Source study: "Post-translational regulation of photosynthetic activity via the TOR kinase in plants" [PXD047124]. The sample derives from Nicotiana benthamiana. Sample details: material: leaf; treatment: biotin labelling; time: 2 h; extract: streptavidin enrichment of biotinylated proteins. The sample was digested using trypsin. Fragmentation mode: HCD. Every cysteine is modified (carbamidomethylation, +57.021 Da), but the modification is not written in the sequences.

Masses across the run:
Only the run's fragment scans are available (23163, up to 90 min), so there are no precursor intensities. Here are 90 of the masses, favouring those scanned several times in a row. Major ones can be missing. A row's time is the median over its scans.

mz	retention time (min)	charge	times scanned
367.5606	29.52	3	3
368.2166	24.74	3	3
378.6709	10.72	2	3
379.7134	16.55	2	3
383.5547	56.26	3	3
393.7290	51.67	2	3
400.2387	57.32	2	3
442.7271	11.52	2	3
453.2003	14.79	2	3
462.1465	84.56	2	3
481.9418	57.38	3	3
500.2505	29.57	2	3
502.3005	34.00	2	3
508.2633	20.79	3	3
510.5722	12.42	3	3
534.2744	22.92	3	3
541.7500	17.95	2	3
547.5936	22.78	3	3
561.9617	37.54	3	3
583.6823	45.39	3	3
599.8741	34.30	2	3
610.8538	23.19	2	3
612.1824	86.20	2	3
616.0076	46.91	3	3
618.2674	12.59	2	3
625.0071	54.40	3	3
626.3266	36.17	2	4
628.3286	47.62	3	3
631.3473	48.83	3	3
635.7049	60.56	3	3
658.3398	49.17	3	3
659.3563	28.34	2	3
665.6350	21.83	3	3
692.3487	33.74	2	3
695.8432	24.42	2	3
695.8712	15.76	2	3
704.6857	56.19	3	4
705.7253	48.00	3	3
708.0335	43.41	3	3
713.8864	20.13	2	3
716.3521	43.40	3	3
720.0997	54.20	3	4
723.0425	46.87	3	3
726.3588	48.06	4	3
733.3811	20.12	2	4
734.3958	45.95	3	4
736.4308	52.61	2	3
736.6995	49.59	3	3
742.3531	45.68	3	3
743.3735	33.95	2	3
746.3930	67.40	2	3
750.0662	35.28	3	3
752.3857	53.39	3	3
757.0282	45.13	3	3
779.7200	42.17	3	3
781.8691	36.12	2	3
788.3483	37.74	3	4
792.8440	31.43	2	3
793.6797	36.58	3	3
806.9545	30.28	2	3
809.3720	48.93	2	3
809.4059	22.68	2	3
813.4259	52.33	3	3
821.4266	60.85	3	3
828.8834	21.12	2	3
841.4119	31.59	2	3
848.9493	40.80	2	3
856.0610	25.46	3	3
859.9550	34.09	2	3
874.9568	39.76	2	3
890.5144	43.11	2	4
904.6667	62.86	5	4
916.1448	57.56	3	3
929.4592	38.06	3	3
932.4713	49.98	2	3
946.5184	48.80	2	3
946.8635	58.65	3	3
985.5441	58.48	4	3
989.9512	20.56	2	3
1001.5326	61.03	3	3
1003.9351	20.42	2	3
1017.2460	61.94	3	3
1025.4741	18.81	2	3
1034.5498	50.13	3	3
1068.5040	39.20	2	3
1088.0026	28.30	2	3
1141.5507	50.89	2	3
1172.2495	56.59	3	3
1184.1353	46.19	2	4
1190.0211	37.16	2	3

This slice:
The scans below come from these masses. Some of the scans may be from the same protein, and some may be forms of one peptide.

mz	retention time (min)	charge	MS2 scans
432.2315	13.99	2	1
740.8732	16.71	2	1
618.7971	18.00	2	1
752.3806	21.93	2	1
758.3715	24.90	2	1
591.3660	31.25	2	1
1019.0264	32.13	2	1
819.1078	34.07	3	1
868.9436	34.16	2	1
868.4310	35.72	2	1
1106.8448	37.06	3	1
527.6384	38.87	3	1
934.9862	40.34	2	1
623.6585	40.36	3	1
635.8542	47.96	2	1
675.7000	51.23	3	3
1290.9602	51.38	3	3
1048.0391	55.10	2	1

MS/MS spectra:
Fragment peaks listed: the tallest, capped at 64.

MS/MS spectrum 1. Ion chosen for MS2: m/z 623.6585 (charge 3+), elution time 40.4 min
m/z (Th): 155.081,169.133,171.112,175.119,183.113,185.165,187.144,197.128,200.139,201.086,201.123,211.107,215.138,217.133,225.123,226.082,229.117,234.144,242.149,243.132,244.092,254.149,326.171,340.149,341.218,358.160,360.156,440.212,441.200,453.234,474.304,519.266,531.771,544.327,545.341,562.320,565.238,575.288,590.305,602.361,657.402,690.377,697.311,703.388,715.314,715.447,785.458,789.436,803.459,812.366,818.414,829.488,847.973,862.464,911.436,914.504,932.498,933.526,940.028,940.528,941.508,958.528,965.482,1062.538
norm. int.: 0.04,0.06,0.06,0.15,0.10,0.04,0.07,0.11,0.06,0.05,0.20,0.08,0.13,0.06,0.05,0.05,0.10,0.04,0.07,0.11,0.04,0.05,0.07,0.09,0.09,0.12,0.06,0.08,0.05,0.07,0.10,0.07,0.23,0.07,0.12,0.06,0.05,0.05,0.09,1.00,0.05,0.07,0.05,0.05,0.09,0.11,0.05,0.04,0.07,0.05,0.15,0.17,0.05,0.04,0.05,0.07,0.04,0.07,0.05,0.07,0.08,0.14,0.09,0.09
Candidate: EVELEDPVENIGASLVR
ID confidence: 99%
Source protein: RuBisCO large subunit-binding protein subunit beta, chloroplastic-like (LOC104240245, A0A1U7XUK7, Nicotiana sylvestris)
Assignments:
169.133  int(PV-CO)
171.112  int(IG)
175.119  y1
197.128  int(PV)
201.123  a2
211.107  b2-H2O
215.138  int(EL-CO)
225.123  int(EL-H2O)
226.082  int(EN-H2O)
229.117  b2
242.149  int(IGA)
243.132  int(EL)
244.092  int(EN)
326.171  int(PVE)
340.149  b3-H2O
358.160  b3
440.212  int(PVEN)
441.200  int(EDPV)
453.234  b4-H2O
474.304  y4
545.341  y5
602.361  y6
715.314  b6
715.447  y7
812.366  b7
829.488  y8
911.436  b8
940.528  y9-H2O
941.508  y9-NH3
958.528  y9

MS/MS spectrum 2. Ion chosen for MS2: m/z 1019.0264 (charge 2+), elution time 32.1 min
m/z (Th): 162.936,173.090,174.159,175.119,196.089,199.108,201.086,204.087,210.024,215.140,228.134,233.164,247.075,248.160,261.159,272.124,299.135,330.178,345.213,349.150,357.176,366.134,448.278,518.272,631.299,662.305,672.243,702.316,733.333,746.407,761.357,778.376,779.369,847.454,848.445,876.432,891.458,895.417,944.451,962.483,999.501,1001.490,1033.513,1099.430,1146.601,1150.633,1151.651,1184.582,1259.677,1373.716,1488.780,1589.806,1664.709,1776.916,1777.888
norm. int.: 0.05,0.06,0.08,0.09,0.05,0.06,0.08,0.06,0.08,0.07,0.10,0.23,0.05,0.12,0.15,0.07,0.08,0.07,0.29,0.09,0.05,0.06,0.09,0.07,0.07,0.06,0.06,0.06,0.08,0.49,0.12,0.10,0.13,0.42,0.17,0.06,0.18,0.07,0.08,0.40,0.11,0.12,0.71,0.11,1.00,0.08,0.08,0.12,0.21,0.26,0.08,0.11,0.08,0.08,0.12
Candidate: FLSTSQNILADTPSNSITK
ID confidence: 99%
Source protein: Receptor-like protein kinase HERK 1 (LOC104230797, A0A1U7WTR6, Nicotiana sylvestris)
Assignments:
199.108  int(TP)
215.140  int(IT)
228.134  int(NI)
233.164  a2
248.160  y2
261.159  b2
299.135  int(PSN)
330.178  b3-H2O
448.278  y4
746.407  y7
761.357  b7-NH3
778.376  b7
847.454  y8
891.458  b8
944.451  y9-H2O
962.483  y9
1033.513  y10
1146.601  y11
1259.677  y12
1373.716  y13
1589.806  b15
1776.916  y17

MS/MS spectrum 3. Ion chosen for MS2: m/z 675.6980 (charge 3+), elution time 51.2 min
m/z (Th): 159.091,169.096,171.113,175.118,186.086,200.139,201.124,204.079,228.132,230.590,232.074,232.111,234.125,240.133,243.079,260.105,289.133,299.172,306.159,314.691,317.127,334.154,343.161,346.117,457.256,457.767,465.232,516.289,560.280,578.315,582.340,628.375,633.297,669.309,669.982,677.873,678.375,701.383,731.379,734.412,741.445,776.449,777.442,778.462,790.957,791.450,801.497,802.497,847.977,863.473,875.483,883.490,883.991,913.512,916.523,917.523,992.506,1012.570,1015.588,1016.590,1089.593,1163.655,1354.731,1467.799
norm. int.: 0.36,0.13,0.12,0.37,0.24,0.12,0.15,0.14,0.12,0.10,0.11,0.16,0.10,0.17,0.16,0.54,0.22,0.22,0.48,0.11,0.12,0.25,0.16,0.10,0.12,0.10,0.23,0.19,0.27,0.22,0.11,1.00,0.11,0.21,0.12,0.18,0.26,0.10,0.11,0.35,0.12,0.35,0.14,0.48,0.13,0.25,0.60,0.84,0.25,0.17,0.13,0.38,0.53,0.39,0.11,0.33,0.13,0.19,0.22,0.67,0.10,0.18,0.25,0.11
Candidate: VCANLLNDLVHVVIGSSSK
ID confidence: 99%
Source protein: 14 kDa proline-rich protein DC2.15-like (LOC104247326, A0A1U7YI39, Nicotiana sylvestris)
Assignments:
232.111  a2
260.105  b2
299.172  int(ANL)
343.161  int(LND)
346.117  int(CAN)
457.256  y9^2
465.232  y5
578.315  y6
677.873  y13^2
678.375  y13^2 isotope
734.412  y14^2
776.449  y8
790.957  y15^2
847.977  y16^2
883.490  y17^2
883.991  y17^2 isotope
913.512  y9
1012.570  y10
1354.731  y13
1467.799  y14

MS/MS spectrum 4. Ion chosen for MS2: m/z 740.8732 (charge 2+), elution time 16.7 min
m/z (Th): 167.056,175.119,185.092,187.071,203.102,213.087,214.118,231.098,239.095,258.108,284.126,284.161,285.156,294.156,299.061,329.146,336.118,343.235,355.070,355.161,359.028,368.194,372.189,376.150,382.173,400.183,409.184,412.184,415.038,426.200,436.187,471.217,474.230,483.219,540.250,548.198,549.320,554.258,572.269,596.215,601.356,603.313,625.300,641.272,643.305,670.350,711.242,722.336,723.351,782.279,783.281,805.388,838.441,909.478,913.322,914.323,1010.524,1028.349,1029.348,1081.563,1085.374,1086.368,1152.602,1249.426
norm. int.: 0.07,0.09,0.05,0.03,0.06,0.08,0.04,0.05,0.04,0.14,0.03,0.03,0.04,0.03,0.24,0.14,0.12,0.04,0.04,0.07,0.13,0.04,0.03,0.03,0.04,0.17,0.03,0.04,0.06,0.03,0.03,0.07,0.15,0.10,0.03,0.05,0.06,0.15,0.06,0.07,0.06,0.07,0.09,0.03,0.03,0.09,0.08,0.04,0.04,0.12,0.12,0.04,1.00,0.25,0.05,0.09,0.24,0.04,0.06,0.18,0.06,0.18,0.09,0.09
Candidate: ADAAAATAPAPVPSDR
ID confidence: 99%
Source protein: NADH dehydrogenase [ubiquinone] iron-sulfur protein 1, mitochondrial (LOC104211220, A0A1U7UR17, Nicotiana sylvestris)
Assignments:
175.119  y1
185.092  int(PS)
187.071  b2
214.118  int(AAA)
258.108  b3
284.161  int(VPS)
285.156  int(AAAA)
329.146  b4
372.189  a5
382.173  b5-H2O
400.183  b5
471.217  b6
474.230  y4
554.258  b7-H2O
572.269  b7
603.313  y13-H2O^2
625.300  b8-H2O
643.305  b8
670.350  y6
838.441  y8
909.478  y9
1010.524  y10
1081.563  y11
1152.602  y12

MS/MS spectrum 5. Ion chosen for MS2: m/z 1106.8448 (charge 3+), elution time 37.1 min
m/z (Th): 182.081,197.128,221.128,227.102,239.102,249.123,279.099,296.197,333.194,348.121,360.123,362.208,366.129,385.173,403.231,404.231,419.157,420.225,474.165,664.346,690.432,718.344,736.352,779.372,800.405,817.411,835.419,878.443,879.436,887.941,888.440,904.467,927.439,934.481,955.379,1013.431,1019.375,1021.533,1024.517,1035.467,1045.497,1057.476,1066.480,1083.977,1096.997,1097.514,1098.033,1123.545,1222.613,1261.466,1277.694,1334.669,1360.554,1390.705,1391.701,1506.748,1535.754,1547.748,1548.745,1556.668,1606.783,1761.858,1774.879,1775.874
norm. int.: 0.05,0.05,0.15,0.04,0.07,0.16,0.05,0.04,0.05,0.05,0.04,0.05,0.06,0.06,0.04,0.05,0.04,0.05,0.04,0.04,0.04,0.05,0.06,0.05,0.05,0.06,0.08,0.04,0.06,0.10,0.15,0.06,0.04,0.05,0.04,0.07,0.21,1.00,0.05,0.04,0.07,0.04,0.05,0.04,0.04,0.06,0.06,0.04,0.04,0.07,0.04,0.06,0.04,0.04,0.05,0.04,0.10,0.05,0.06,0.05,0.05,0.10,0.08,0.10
Candidate: TFLTSDAVVTENKEPEPVVAGNPM[+15.9949]DNSGYGY with an M+1 precursor
ID confidence: 85%
Source protein: RuBisCO large subunit-binding protein subunit beta, chloroplastic-like (LOC104240245, A0A1U7XUK7, Nicotiana sylvestris)
Assignments:
182.081  y1
221.128  a2
239.102  y2
249.123  b2
296.197  int(PVV)
360.123  int(PM[+15.9949]D)
362.208  b3
474.165  int(NPM[+15.9949]D)
718.344  b7-H2O
736.352  b7
817.411  b8-H2O
835.419  b8
934.481  b9
955.379  y9-CH4SO
1019.375  y9
1261.466  y12
1360.554  y13
1535.754  b14
1556.668  y15
1761.858  b16

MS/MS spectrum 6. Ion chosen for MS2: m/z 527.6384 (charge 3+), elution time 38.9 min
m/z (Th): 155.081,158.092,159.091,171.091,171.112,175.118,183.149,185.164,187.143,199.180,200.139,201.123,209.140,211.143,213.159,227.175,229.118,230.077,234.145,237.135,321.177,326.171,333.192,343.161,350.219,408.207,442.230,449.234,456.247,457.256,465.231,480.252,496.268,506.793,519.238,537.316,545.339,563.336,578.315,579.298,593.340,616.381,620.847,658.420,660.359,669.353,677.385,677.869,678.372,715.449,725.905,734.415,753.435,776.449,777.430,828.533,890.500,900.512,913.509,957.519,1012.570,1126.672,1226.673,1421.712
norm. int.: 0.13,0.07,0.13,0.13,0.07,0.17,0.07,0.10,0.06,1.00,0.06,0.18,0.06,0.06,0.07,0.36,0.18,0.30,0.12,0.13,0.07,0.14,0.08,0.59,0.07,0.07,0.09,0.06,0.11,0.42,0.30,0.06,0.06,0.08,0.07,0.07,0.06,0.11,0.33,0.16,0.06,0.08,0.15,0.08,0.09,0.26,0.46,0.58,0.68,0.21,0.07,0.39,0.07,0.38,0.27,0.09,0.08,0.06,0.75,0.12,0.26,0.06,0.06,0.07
Relative to scan 3, the neutral mass is about 444.18 Da lighter. Shared peaks include scan 3's y5, y6, y8, y9, y9^2, y10, y13^2 and y14^2.
Candidate: LLNDLVHVVIGSSSK
ID confidence: 99%
Source protein: 14 kDa proline-rich protein DC2.15-like (LOC104247326, A0A1U7YI39, Nicotiana sylvestris)
Assignments:
171.112  int(IG)
185.164  int(LV-CO)
199.180  a2
201.123  int(DL-CO)
209.140  int(VH-CO)
213.159  int(LV)
227.175  b2
229.118  int(DL)
230.077  int(ND)
234.145  y2
237.135  int(VH)
321.177  y3
343.161  int(LND)
350.219  int(LVH)
408.207  y4
442.230  int(NDLV)
456.247  b4
457.256  y9^2
465.231  y5
506.793  y10^2
563.336  y11^2
578.315  y6
620.847  y12^2
660.359  y7-NH3
669.353  y13-NH3^2
677.385  y7
677.869  y13^2
678.372  y13^2 isotope
725.905  y14-NH3^2
734.415  y14^2
776.449  y8
913.509  y9
1012.570  y10

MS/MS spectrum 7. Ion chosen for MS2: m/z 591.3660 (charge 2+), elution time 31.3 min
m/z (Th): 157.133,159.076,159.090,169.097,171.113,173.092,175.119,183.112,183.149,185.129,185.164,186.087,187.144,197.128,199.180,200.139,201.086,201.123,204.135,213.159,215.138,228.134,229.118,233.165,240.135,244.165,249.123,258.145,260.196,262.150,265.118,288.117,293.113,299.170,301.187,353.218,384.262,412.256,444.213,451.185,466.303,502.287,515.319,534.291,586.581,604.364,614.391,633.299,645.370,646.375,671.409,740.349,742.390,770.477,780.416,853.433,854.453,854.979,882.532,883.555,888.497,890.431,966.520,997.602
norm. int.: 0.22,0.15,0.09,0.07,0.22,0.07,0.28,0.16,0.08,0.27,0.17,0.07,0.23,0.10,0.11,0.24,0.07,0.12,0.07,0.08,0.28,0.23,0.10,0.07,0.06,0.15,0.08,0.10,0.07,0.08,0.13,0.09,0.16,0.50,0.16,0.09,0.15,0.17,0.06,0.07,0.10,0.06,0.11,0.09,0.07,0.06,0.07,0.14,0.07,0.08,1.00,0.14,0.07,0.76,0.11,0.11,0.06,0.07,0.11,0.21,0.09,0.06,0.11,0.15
Candidate: LANLVGVTLGPK
ID confidence: 99%
Source protein: RuBisCO large subunit-binding protein subunit beta, chloroplastic-like (LOC104240245, A0A1U7XUK7, Nicotiana sylvestris)
Assignments:
157.133  a2
185.129  b2
240.135  int(GVT-H2O)
244.165  y2
258.145  int(GVT)
299.170  b3
301.187  y3
384.262  a4
412.256  b4
515.319  y5
614.391  y6
671.409  y7
770.477  y8
883.555  y9
997.602  y10

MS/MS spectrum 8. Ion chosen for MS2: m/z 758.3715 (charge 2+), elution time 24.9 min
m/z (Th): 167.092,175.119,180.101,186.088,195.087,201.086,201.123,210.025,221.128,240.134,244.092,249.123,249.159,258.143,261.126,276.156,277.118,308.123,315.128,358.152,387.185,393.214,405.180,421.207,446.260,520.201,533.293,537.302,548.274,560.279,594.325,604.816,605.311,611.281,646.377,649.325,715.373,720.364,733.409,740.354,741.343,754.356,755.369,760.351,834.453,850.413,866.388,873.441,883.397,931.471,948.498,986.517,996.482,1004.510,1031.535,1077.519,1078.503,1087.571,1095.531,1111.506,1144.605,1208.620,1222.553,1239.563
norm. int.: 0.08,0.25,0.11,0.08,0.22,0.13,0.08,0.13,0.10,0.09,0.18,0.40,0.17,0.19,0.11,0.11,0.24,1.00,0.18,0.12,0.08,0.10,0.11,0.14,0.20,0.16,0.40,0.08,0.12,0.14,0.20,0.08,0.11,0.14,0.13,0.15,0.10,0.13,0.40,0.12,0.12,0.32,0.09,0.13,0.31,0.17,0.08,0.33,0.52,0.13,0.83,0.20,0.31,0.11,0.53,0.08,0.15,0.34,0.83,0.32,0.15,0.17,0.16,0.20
Candidate: SGYIM[+15.9949]NTSISGLEK
ID confidence: 99%
Source protein: NADH dehydrogenase [ubiquinone] iron-sulfur protein 1, mitochondrial (LOC104211220, A0A1U7UR17, Nicotiana sylvestris)
Assignments:
258.143  y2-H2O
276.156  y2
308.123  b3
387.185  int(SGLE)
393.214  a4
421.207  b4
446.260  y4
533.293  y5
548.274  y10^2
604.816  y11^2
646.377  y6
733.409  y7
834.453  y8
931.471  y9-NH3
948.498  y9
1031.535  y10-CH4SO
1077.519  y10-H2O
1078.503  y10-NH3
1095.531  y10
1208.620  y11
Further peaks fit a co-eluting peptide: FEQDIECGGGYIK, charge 2, m/z 758.34; its peaks: b2 277.118, b3 405.180, b4 520.201, y5 537.302, y6 594.325, y7 754.356, y8 883.397, y9 996.482, y10 1111.506, y11 1239.563

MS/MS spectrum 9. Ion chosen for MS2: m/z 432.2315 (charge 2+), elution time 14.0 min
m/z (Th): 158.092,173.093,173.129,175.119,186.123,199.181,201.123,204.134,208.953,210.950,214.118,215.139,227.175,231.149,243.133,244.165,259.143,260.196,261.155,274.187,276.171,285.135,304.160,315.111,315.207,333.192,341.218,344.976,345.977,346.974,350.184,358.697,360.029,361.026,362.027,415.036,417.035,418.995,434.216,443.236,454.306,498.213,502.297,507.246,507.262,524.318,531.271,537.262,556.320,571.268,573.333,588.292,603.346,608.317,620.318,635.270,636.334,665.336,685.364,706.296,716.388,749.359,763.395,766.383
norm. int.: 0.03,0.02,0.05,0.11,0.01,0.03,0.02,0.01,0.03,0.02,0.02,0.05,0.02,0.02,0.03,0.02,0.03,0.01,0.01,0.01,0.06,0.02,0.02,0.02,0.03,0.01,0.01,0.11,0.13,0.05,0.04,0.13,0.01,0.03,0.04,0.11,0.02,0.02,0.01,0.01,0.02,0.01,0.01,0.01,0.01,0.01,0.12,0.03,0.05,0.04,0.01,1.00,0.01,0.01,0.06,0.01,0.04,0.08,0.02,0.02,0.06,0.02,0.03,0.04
Candidate: FKGPCVR
ID confidence: 99%
Source protein: Defensin-like protein 2 (A0A172WC23, Nicotiana benthamiana)
Assignments:
158.092  y1-NH3
175.119  y1
186.123  int(KG)
259.143  b2-NH3
274.187  y2
276.171  b2
315.111  int(GPC)
333.192  b3
350.184  y6-NH3^2
358.697  y6^2
434.216  y3
531.271  y4
571.268  y5-NH3
588.292  y5
716.388  y6

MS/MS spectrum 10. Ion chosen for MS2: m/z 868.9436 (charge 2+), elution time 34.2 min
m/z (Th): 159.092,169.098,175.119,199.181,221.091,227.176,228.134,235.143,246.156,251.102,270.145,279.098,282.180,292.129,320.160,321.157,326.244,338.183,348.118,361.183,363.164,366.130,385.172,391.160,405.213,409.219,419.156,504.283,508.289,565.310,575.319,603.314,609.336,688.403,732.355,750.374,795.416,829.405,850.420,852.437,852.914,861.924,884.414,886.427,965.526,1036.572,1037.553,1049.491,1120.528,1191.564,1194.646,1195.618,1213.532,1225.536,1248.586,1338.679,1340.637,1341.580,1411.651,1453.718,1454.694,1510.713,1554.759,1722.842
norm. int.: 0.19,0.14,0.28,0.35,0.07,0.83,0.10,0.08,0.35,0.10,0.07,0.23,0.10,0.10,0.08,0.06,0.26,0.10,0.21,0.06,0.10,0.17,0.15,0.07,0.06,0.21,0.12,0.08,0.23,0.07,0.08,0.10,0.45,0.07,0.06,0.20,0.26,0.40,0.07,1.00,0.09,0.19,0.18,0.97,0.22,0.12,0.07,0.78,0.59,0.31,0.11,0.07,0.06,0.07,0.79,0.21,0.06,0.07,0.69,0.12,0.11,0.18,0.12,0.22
Candidate: ILVYGAAYGPELEDAR
ID confidence: 99%
Source protein: Glutathione reductase (LOC104234154, A0A1U7X1E6, Nicotiana sylvestris)
Assignments:
175.119  y1
199.181  a2
221.091  int(YG)
227.176  b2
246.156  y2
292.129  int(YGA)
320.160  int(VYG)
326.244  b3
361.183  y3
363.164  int(YGAA)
603.314  y5
688.403  b7
732.355  y6
829.405  y7
886.427  y8
1049.491  y9
1120.528  y10
1191.564  y11
1248.586  y12
1411.651  y13
1510.713  y14

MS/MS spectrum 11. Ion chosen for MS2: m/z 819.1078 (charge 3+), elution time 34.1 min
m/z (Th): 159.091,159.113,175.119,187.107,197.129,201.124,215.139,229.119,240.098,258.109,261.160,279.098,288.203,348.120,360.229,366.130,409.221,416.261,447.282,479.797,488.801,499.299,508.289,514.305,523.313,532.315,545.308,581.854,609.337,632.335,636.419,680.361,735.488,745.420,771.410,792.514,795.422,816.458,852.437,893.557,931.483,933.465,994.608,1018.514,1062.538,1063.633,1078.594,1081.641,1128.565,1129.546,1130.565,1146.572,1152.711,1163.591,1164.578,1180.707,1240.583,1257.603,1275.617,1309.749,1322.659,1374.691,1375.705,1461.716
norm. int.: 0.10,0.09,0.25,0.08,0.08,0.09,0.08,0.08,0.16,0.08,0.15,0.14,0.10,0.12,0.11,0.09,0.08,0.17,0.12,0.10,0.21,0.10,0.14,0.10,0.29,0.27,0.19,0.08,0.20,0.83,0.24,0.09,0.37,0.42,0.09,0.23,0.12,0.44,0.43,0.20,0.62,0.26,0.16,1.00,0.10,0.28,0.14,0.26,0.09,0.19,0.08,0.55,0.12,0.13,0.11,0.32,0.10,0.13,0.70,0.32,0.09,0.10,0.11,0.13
Candidate: IGRPVLVGTTSVEQSDALSEQLR
ID confidence: 99%
Source protein: Protein translocase subunit SecA (LOC107827375, A0A1S4D963, Nicotiana tabacum)
Assignments:
159.113  int(SV-CO)
175.119  y1
187.107  int(SV)
197.129  int(PV)
201.124  int(LS)
229.119  int(VE)
240.098  int(EQ-H2O)
258.109  int(EQ)
288.203  y2
416.261  y3
447.282  b9^2
488.801  b10-H2O^2
532.315  b11-H2O^2
545.308  y4
581.854  b12-H2O^2
632.335  y5
636.419  b6
735.488  b7
745.420  y6
792.514  b8
816.458  y7
893.557  b9
931.483  y8
994.608  b10
1018.514  y9
1063.633  b11-H2O
1081.641  b11
1128.565  y10-H2O
1129.546  y10-NH3
1146.572  y10
1152.711  a12
1180.707  b12
1257.603  y11-H2O
1275.617  y11
1309.749  b13
1374.691  y12
1375.705  y12 isotope
1461.716  y13
Further peaks fit a co-eluting peptide: IFVLTQYNSAPLNR, charge 2, m/z 818.44; its peaks: b2 261.160, b3 360.229, y4 499.299, y7 771.410, y9 1062.538

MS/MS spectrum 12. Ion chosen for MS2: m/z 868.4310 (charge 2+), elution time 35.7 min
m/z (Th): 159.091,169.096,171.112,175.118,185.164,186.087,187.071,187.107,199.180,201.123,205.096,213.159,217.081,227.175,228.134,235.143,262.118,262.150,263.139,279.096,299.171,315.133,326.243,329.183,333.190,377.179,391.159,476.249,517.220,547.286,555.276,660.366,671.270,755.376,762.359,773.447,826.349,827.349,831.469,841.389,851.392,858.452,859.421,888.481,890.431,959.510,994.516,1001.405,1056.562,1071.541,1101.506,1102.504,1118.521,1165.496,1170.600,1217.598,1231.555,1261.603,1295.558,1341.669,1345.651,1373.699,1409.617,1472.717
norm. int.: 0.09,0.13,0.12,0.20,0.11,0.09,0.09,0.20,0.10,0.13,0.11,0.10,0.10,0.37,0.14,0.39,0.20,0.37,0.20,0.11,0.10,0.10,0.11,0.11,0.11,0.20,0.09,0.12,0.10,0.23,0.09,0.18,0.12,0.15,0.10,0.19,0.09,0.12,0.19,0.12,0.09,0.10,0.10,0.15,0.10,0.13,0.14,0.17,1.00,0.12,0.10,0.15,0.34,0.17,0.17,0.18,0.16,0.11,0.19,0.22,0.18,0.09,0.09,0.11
Candidate: unidentified

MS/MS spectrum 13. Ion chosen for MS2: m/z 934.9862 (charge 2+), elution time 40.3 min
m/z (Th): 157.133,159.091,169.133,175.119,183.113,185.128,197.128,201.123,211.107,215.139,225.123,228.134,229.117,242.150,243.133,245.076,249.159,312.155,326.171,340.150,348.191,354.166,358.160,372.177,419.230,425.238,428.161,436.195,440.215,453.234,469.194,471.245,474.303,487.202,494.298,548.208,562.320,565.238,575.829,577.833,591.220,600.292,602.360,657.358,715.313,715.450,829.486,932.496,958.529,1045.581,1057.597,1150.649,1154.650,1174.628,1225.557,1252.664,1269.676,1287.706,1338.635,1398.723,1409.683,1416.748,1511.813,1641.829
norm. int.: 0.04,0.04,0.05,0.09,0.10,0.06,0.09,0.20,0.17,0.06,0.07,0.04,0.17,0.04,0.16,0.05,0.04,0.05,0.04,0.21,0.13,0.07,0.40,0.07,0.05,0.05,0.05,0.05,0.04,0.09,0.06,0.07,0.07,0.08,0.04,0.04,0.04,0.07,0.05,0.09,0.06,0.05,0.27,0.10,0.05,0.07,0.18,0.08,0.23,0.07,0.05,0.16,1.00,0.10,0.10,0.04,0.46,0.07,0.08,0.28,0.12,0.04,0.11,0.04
Same neutral mass as scan 1, in a different charge state and at about the same time. The peaks in common include scan 1's b3, b6, y1, y4, y6, y7, y8 and y9.
Candidate: EVELEDPVENIGASLVR
ID confidence: 99%
Source protein: RuBisCO large subunit-binding protein subunit beta, chloroplastic-like (LOC104240245, A0A1U7XUK7, Nicotiana sylvestris)
Assignments:
169.133  int(PV-CO)
175.119  y1
197.128  int(PV)
201.123  a2
211.107  b2-H2O
215.139  int(EL-CO)
225.123  int(EL-H2O)
228.134  int(NI)
229.117  b2
242.150  int(IGA)
243.133  int(EL)
245.076  int(ED)
312.155  int(DPV)
326.171  int(PVE)
340.150  b3-H2O
354.166  int(ELE-H2O)
358.160  b3
372.177  int(ELE)
440.215  int(PVEN)
453.234  b4-H2O
471.245  b4
474.303  y4
487.202  int(ELED)
577.833  y11^2
600.292  b5
602.360  y6
715.313  b6
715.450  y7
829.486  y8
958.529  y9
1057.597  y10
1154.650  y11
1269.676  y12
1398.723  y13
1511.813  y14

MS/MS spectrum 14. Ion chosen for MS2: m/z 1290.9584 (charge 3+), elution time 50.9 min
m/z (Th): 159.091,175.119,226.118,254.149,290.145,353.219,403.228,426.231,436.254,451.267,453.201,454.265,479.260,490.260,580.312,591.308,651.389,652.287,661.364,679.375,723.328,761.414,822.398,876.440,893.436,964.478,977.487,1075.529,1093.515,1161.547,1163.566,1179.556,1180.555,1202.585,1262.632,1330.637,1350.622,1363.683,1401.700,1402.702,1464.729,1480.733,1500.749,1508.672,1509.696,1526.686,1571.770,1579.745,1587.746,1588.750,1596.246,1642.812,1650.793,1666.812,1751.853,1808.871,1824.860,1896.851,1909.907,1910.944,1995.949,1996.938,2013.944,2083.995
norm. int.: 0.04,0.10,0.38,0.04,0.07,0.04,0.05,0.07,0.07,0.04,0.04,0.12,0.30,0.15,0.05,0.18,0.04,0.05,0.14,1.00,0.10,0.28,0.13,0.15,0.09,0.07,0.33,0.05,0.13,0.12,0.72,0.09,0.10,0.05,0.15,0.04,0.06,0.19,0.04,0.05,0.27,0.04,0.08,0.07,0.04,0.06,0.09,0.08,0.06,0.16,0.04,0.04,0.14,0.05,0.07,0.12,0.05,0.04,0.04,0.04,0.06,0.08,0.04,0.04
Candidate: unassigned

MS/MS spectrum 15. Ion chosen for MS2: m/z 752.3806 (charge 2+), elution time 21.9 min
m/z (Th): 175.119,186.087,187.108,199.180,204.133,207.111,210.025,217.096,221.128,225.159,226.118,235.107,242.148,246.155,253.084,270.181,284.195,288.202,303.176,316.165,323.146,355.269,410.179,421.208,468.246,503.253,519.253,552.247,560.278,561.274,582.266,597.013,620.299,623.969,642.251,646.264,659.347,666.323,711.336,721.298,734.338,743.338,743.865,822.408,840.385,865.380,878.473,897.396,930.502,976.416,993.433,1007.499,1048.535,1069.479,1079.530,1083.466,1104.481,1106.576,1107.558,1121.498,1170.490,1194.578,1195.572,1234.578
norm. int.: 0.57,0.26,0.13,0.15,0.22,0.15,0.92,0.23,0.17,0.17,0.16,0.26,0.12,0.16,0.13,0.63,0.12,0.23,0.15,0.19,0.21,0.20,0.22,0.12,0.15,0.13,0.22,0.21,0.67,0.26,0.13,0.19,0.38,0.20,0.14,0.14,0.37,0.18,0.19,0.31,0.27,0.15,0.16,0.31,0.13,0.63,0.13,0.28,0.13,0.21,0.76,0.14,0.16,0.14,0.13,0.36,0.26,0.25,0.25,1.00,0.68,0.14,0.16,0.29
Candidate: VGLIQQNMTSEQR
ID confidence: 99%
Source protein: Protein translocase subunit SecA (LOC107827375, A0A1S4D963, Nicotiana tabacum)
Assignments:
175.119  y1
270.181  b3
284.195  int(GLI)
303.176  y2
519.253  y4
552.247  y9-H2O^2
620.299  y5
743.865  p-NH3^2
865.380  y7
976.416  y8-NH3
993.433  y8
1104.481  y9-NH3
1121.498  y9
1234.578  y10

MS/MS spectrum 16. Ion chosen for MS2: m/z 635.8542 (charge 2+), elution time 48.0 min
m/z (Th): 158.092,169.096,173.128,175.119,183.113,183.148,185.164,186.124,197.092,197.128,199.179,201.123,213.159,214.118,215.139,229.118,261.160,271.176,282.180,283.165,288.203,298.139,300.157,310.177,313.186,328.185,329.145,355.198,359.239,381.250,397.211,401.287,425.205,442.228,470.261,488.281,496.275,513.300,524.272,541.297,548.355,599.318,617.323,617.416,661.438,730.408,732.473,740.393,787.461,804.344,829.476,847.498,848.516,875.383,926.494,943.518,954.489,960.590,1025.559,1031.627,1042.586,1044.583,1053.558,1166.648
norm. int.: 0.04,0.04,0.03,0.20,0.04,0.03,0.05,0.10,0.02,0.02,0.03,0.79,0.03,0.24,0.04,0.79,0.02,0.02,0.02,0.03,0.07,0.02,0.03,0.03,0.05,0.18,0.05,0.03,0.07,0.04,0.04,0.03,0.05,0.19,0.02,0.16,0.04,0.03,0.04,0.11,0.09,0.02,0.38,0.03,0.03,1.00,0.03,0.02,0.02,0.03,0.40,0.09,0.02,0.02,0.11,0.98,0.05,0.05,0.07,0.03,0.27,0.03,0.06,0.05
Candidate: DLVNVLEEAIR
ID confidence: 99%
Source protein: RuBisCO large subunit-binding protein subunit beta, chloroplastic-like (LOC104240245, A0A1U7XUK7, Nicotiana sylvestris)
Assignments:
158.092  y1-NH3
175.119  y1
185.164  int(LV-CO)
186.124  int(VN-CO)
201.123  a2
213.159  int(LV)
214.118  int(VN)
229.118  b2
271.176  y2-NH3
288.203  y2
300.157  y5-H2O^2
310.177  b3-H2O
313.186  int(VNV)
328.185  b3
359.239  y3
425.205  b4-NH3
442.228  b4
488.281  y4
513.300  a5
524.272  b5-NH3
541.297  b5
599.318  y5-H2O
617.323  y5
730.408  y6
829.476  y7
926.494  y8-NH3
943.518  y8
1025.559  y9-NH3
1042.586  y9

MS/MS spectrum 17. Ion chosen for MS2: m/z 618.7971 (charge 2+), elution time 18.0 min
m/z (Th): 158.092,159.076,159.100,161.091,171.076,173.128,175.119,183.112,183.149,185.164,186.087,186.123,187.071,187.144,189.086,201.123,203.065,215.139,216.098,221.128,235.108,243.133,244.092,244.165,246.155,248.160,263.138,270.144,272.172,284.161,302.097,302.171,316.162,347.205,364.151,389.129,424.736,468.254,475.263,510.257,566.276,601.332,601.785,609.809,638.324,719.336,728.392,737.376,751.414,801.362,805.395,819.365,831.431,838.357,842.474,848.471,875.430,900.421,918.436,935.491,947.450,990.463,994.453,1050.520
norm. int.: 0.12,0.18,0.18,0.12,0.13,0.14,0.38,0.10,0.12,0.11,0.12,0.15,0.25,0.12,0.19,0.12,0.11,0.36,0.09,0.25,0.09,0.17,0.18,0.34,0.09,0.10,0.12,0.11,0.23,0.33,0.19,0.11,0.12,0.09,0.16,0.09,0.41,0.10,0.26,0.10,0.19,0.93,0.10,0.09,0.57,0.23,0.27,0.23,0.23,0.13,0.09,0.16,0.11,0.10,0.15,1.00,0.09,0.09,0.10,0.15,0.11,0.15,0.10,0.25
Candidate: ADDSPLYQTAR
ID confidence: 99%
Source protein: Receptor-like protein kinase HERK 1 (LOC104230797, A0A1U7WTR6, Nicotiana sylvestris)
Assignments:
158.092  y1-NH3
159.076  a2
175.119  y1
187.071  b2
246.155  y2
302.097  b3
347.205  y3
389.129  b4
424.736  y7^2
468.254  y8^2
475.263  y4
638.324  y5
751.414  y6
831.431  y7-NH3
848.471  y7
935.491  y8
1050.520  y9

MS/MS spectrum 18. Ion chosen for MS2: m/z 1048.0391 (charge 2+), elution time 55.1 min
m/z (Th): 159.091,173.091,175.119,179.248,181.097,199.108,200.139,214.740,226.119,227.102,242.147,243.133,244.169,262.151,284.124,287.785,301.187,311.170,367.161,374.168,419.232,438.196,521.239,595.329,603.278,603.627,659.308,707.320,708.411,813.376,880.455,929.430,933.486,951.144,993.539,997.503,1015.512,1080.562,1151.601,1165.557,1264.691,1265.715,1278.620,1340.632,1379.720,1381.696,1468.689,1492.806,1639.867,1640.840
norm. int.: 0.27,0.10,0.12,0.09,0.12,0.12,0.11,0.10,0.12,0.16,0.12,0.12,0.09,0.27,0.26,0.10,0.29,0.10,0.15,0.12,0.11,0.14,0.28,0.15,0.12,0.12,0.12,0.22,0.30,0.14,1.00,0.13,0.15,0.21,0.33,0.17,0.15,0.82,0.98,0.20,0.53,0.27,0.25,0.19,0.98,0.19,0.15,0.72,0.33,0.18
Candidate: ATGPEFLDLASIGDLFSVSR
ID confidence: 99%
Source protein: LysM domain receptor-like kinase 4 (LOC104214957, A0A1U7VKX9, Nicotiana sylvestris)
Assignments:
173.091  b2
175.119  y1
199.108  int(PE-CO)
227.102  int(PE)
262.151  y2
284.124  int(GPE)
438.196  b5-H2O
595.329  y5
603.278  b6
708.411  y6
813.376  b8-H2O
880.455  y8
933.486  y17^2
993.539  y9
997.503  b10-H2O
1015.512  b10
1080.562  y10
1151.601  y11
1264.691  y12
1379.720  y13
1492.806  y14
1639.867  y15

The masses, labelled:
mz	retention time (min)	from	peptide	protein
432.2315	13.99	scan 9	FKGPCVR	Defensin-like protein 2 (A0A172WC23)
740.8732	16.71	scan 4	ADAAAATAPAPVPSDR	NADH dehydrogenase [ubiquinone] iron-sulfur protein 1, mitochondrial (A0A1U7UR17)
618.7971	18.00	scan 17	ADDSPLYQTAR	Receptor-like protein kinase HERK 1 (A0A1U7WTR6)
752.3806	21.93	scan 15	VGLIQQNMTSEQR	Protein translocase subunit SecA (A0A1S4D963)
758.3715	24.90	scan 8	SGYIM[+15.9949]NTSISGLEK	NADH dehydrogenase [ubiquinone] iron-sulfur protein 1, mitochondrial (A0A1U7UR17)
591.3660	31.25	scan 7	LANLVGVTLGPK	RuBisCO large subunit-binding protein subunit beta, chloroplastic-like (A0A1U7XUK7)
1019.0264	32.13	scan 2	FLSTSQNILADTPSNSITK	Receptor-like protein kinase HERK 1 (A0A1U7WTR6)
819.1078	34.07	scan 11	IGRPVLVGTTSVEQSDALSEQLR	Protein translocase subunit SecA (A0A1S4D963)
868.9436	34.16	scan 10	ILVYGAAYGPELEDAR	Glutathione reductase (A0A1U7X1E6)
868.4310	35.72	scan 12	no label	-
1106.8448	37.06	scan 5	TFLTSDAVVTENKEPEPVVAGNPM[+15.9949]DNSGYGY with an M+1 precursor	RuBisCO large subunit-binding protein subunit beta, chloroplastic-like (A0A1U7XUK7)
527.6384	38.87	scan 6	LLNDLVHVVIGSSSK	14 kDa proline-rich protein DC2.15-like (A0A1U7YI39)
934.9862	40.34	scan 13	EVELEDPVENIGASLVR	RuBisCO large subunit-binding protein subunit beta, chloroplastic-like (A0A1U7XUK7)
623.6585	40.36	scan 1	EVELEDPVENIGASLVR	RuBisCO large subunit-binding protein subunit beta, chloroplastic-like (A0A1U7XUK7)
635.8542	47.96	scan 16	DLVNVLEEAIR	RuBisCO large subunit-binding protein subunit beta, chloroplastic-like (A0A1U7XUK7)
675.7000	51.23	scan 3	VCANLLNDLVHVVIGSSSK	14 kDa proline-rich protein DC2.15-like (A0A1U7YI39)
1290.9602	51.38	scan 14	no label	-
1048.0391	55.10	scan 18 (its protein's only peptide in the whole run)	ATGPEFLDLASIGDLFSVSR	LysM domain receptor-like kinase 4 (A0A1U7VKX9) (rests on one peptide)

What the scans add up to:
- Scans 1, 5, 7, 13 and 16: 4 peptides of RuBisCO large subunit-binding protein subunit beta, chloroplastic-like (LOC104240245, A0A1U7XUK7, Nicotiana sylvestris). These scans cover residues 83-94, 119-135, 291-301 and 575-605 of its 605 residues.
- Scans 2 and 17: 2 peptides of Receptor-like protein kinase HERK 1 (LOC104230797, A0A1U7WTR6, Nicotiana sylvestris). These scans cover residues 60-89 of its 838 residues.
- Scans 3 and 6: 2 peptides of 14 kDa proline-rich protein DC2.15-like (LOC104247326, A0A1U7YI39, Nicotiana sylvestris). These scans cover residues 60-78 of its 134 residues.
- Scans 4 and 8: 2 peptides of NADH dehydrogenase [ubiquinone] iron-sulfur protein 1, mitochondrial (LOC104211220, A0A1U7UR17, Nicotiana sylvestris). These scans cover residues 37-52 and 418-431 of its 739 residues.
- Scans 11 and 15: 2 peptides of Protein translocase subunit SecA (LOC107827375, A0A1S4D963, Nicotiana tabacum). These scans cover residues 235-247 and 510-532 of its 1028 residues.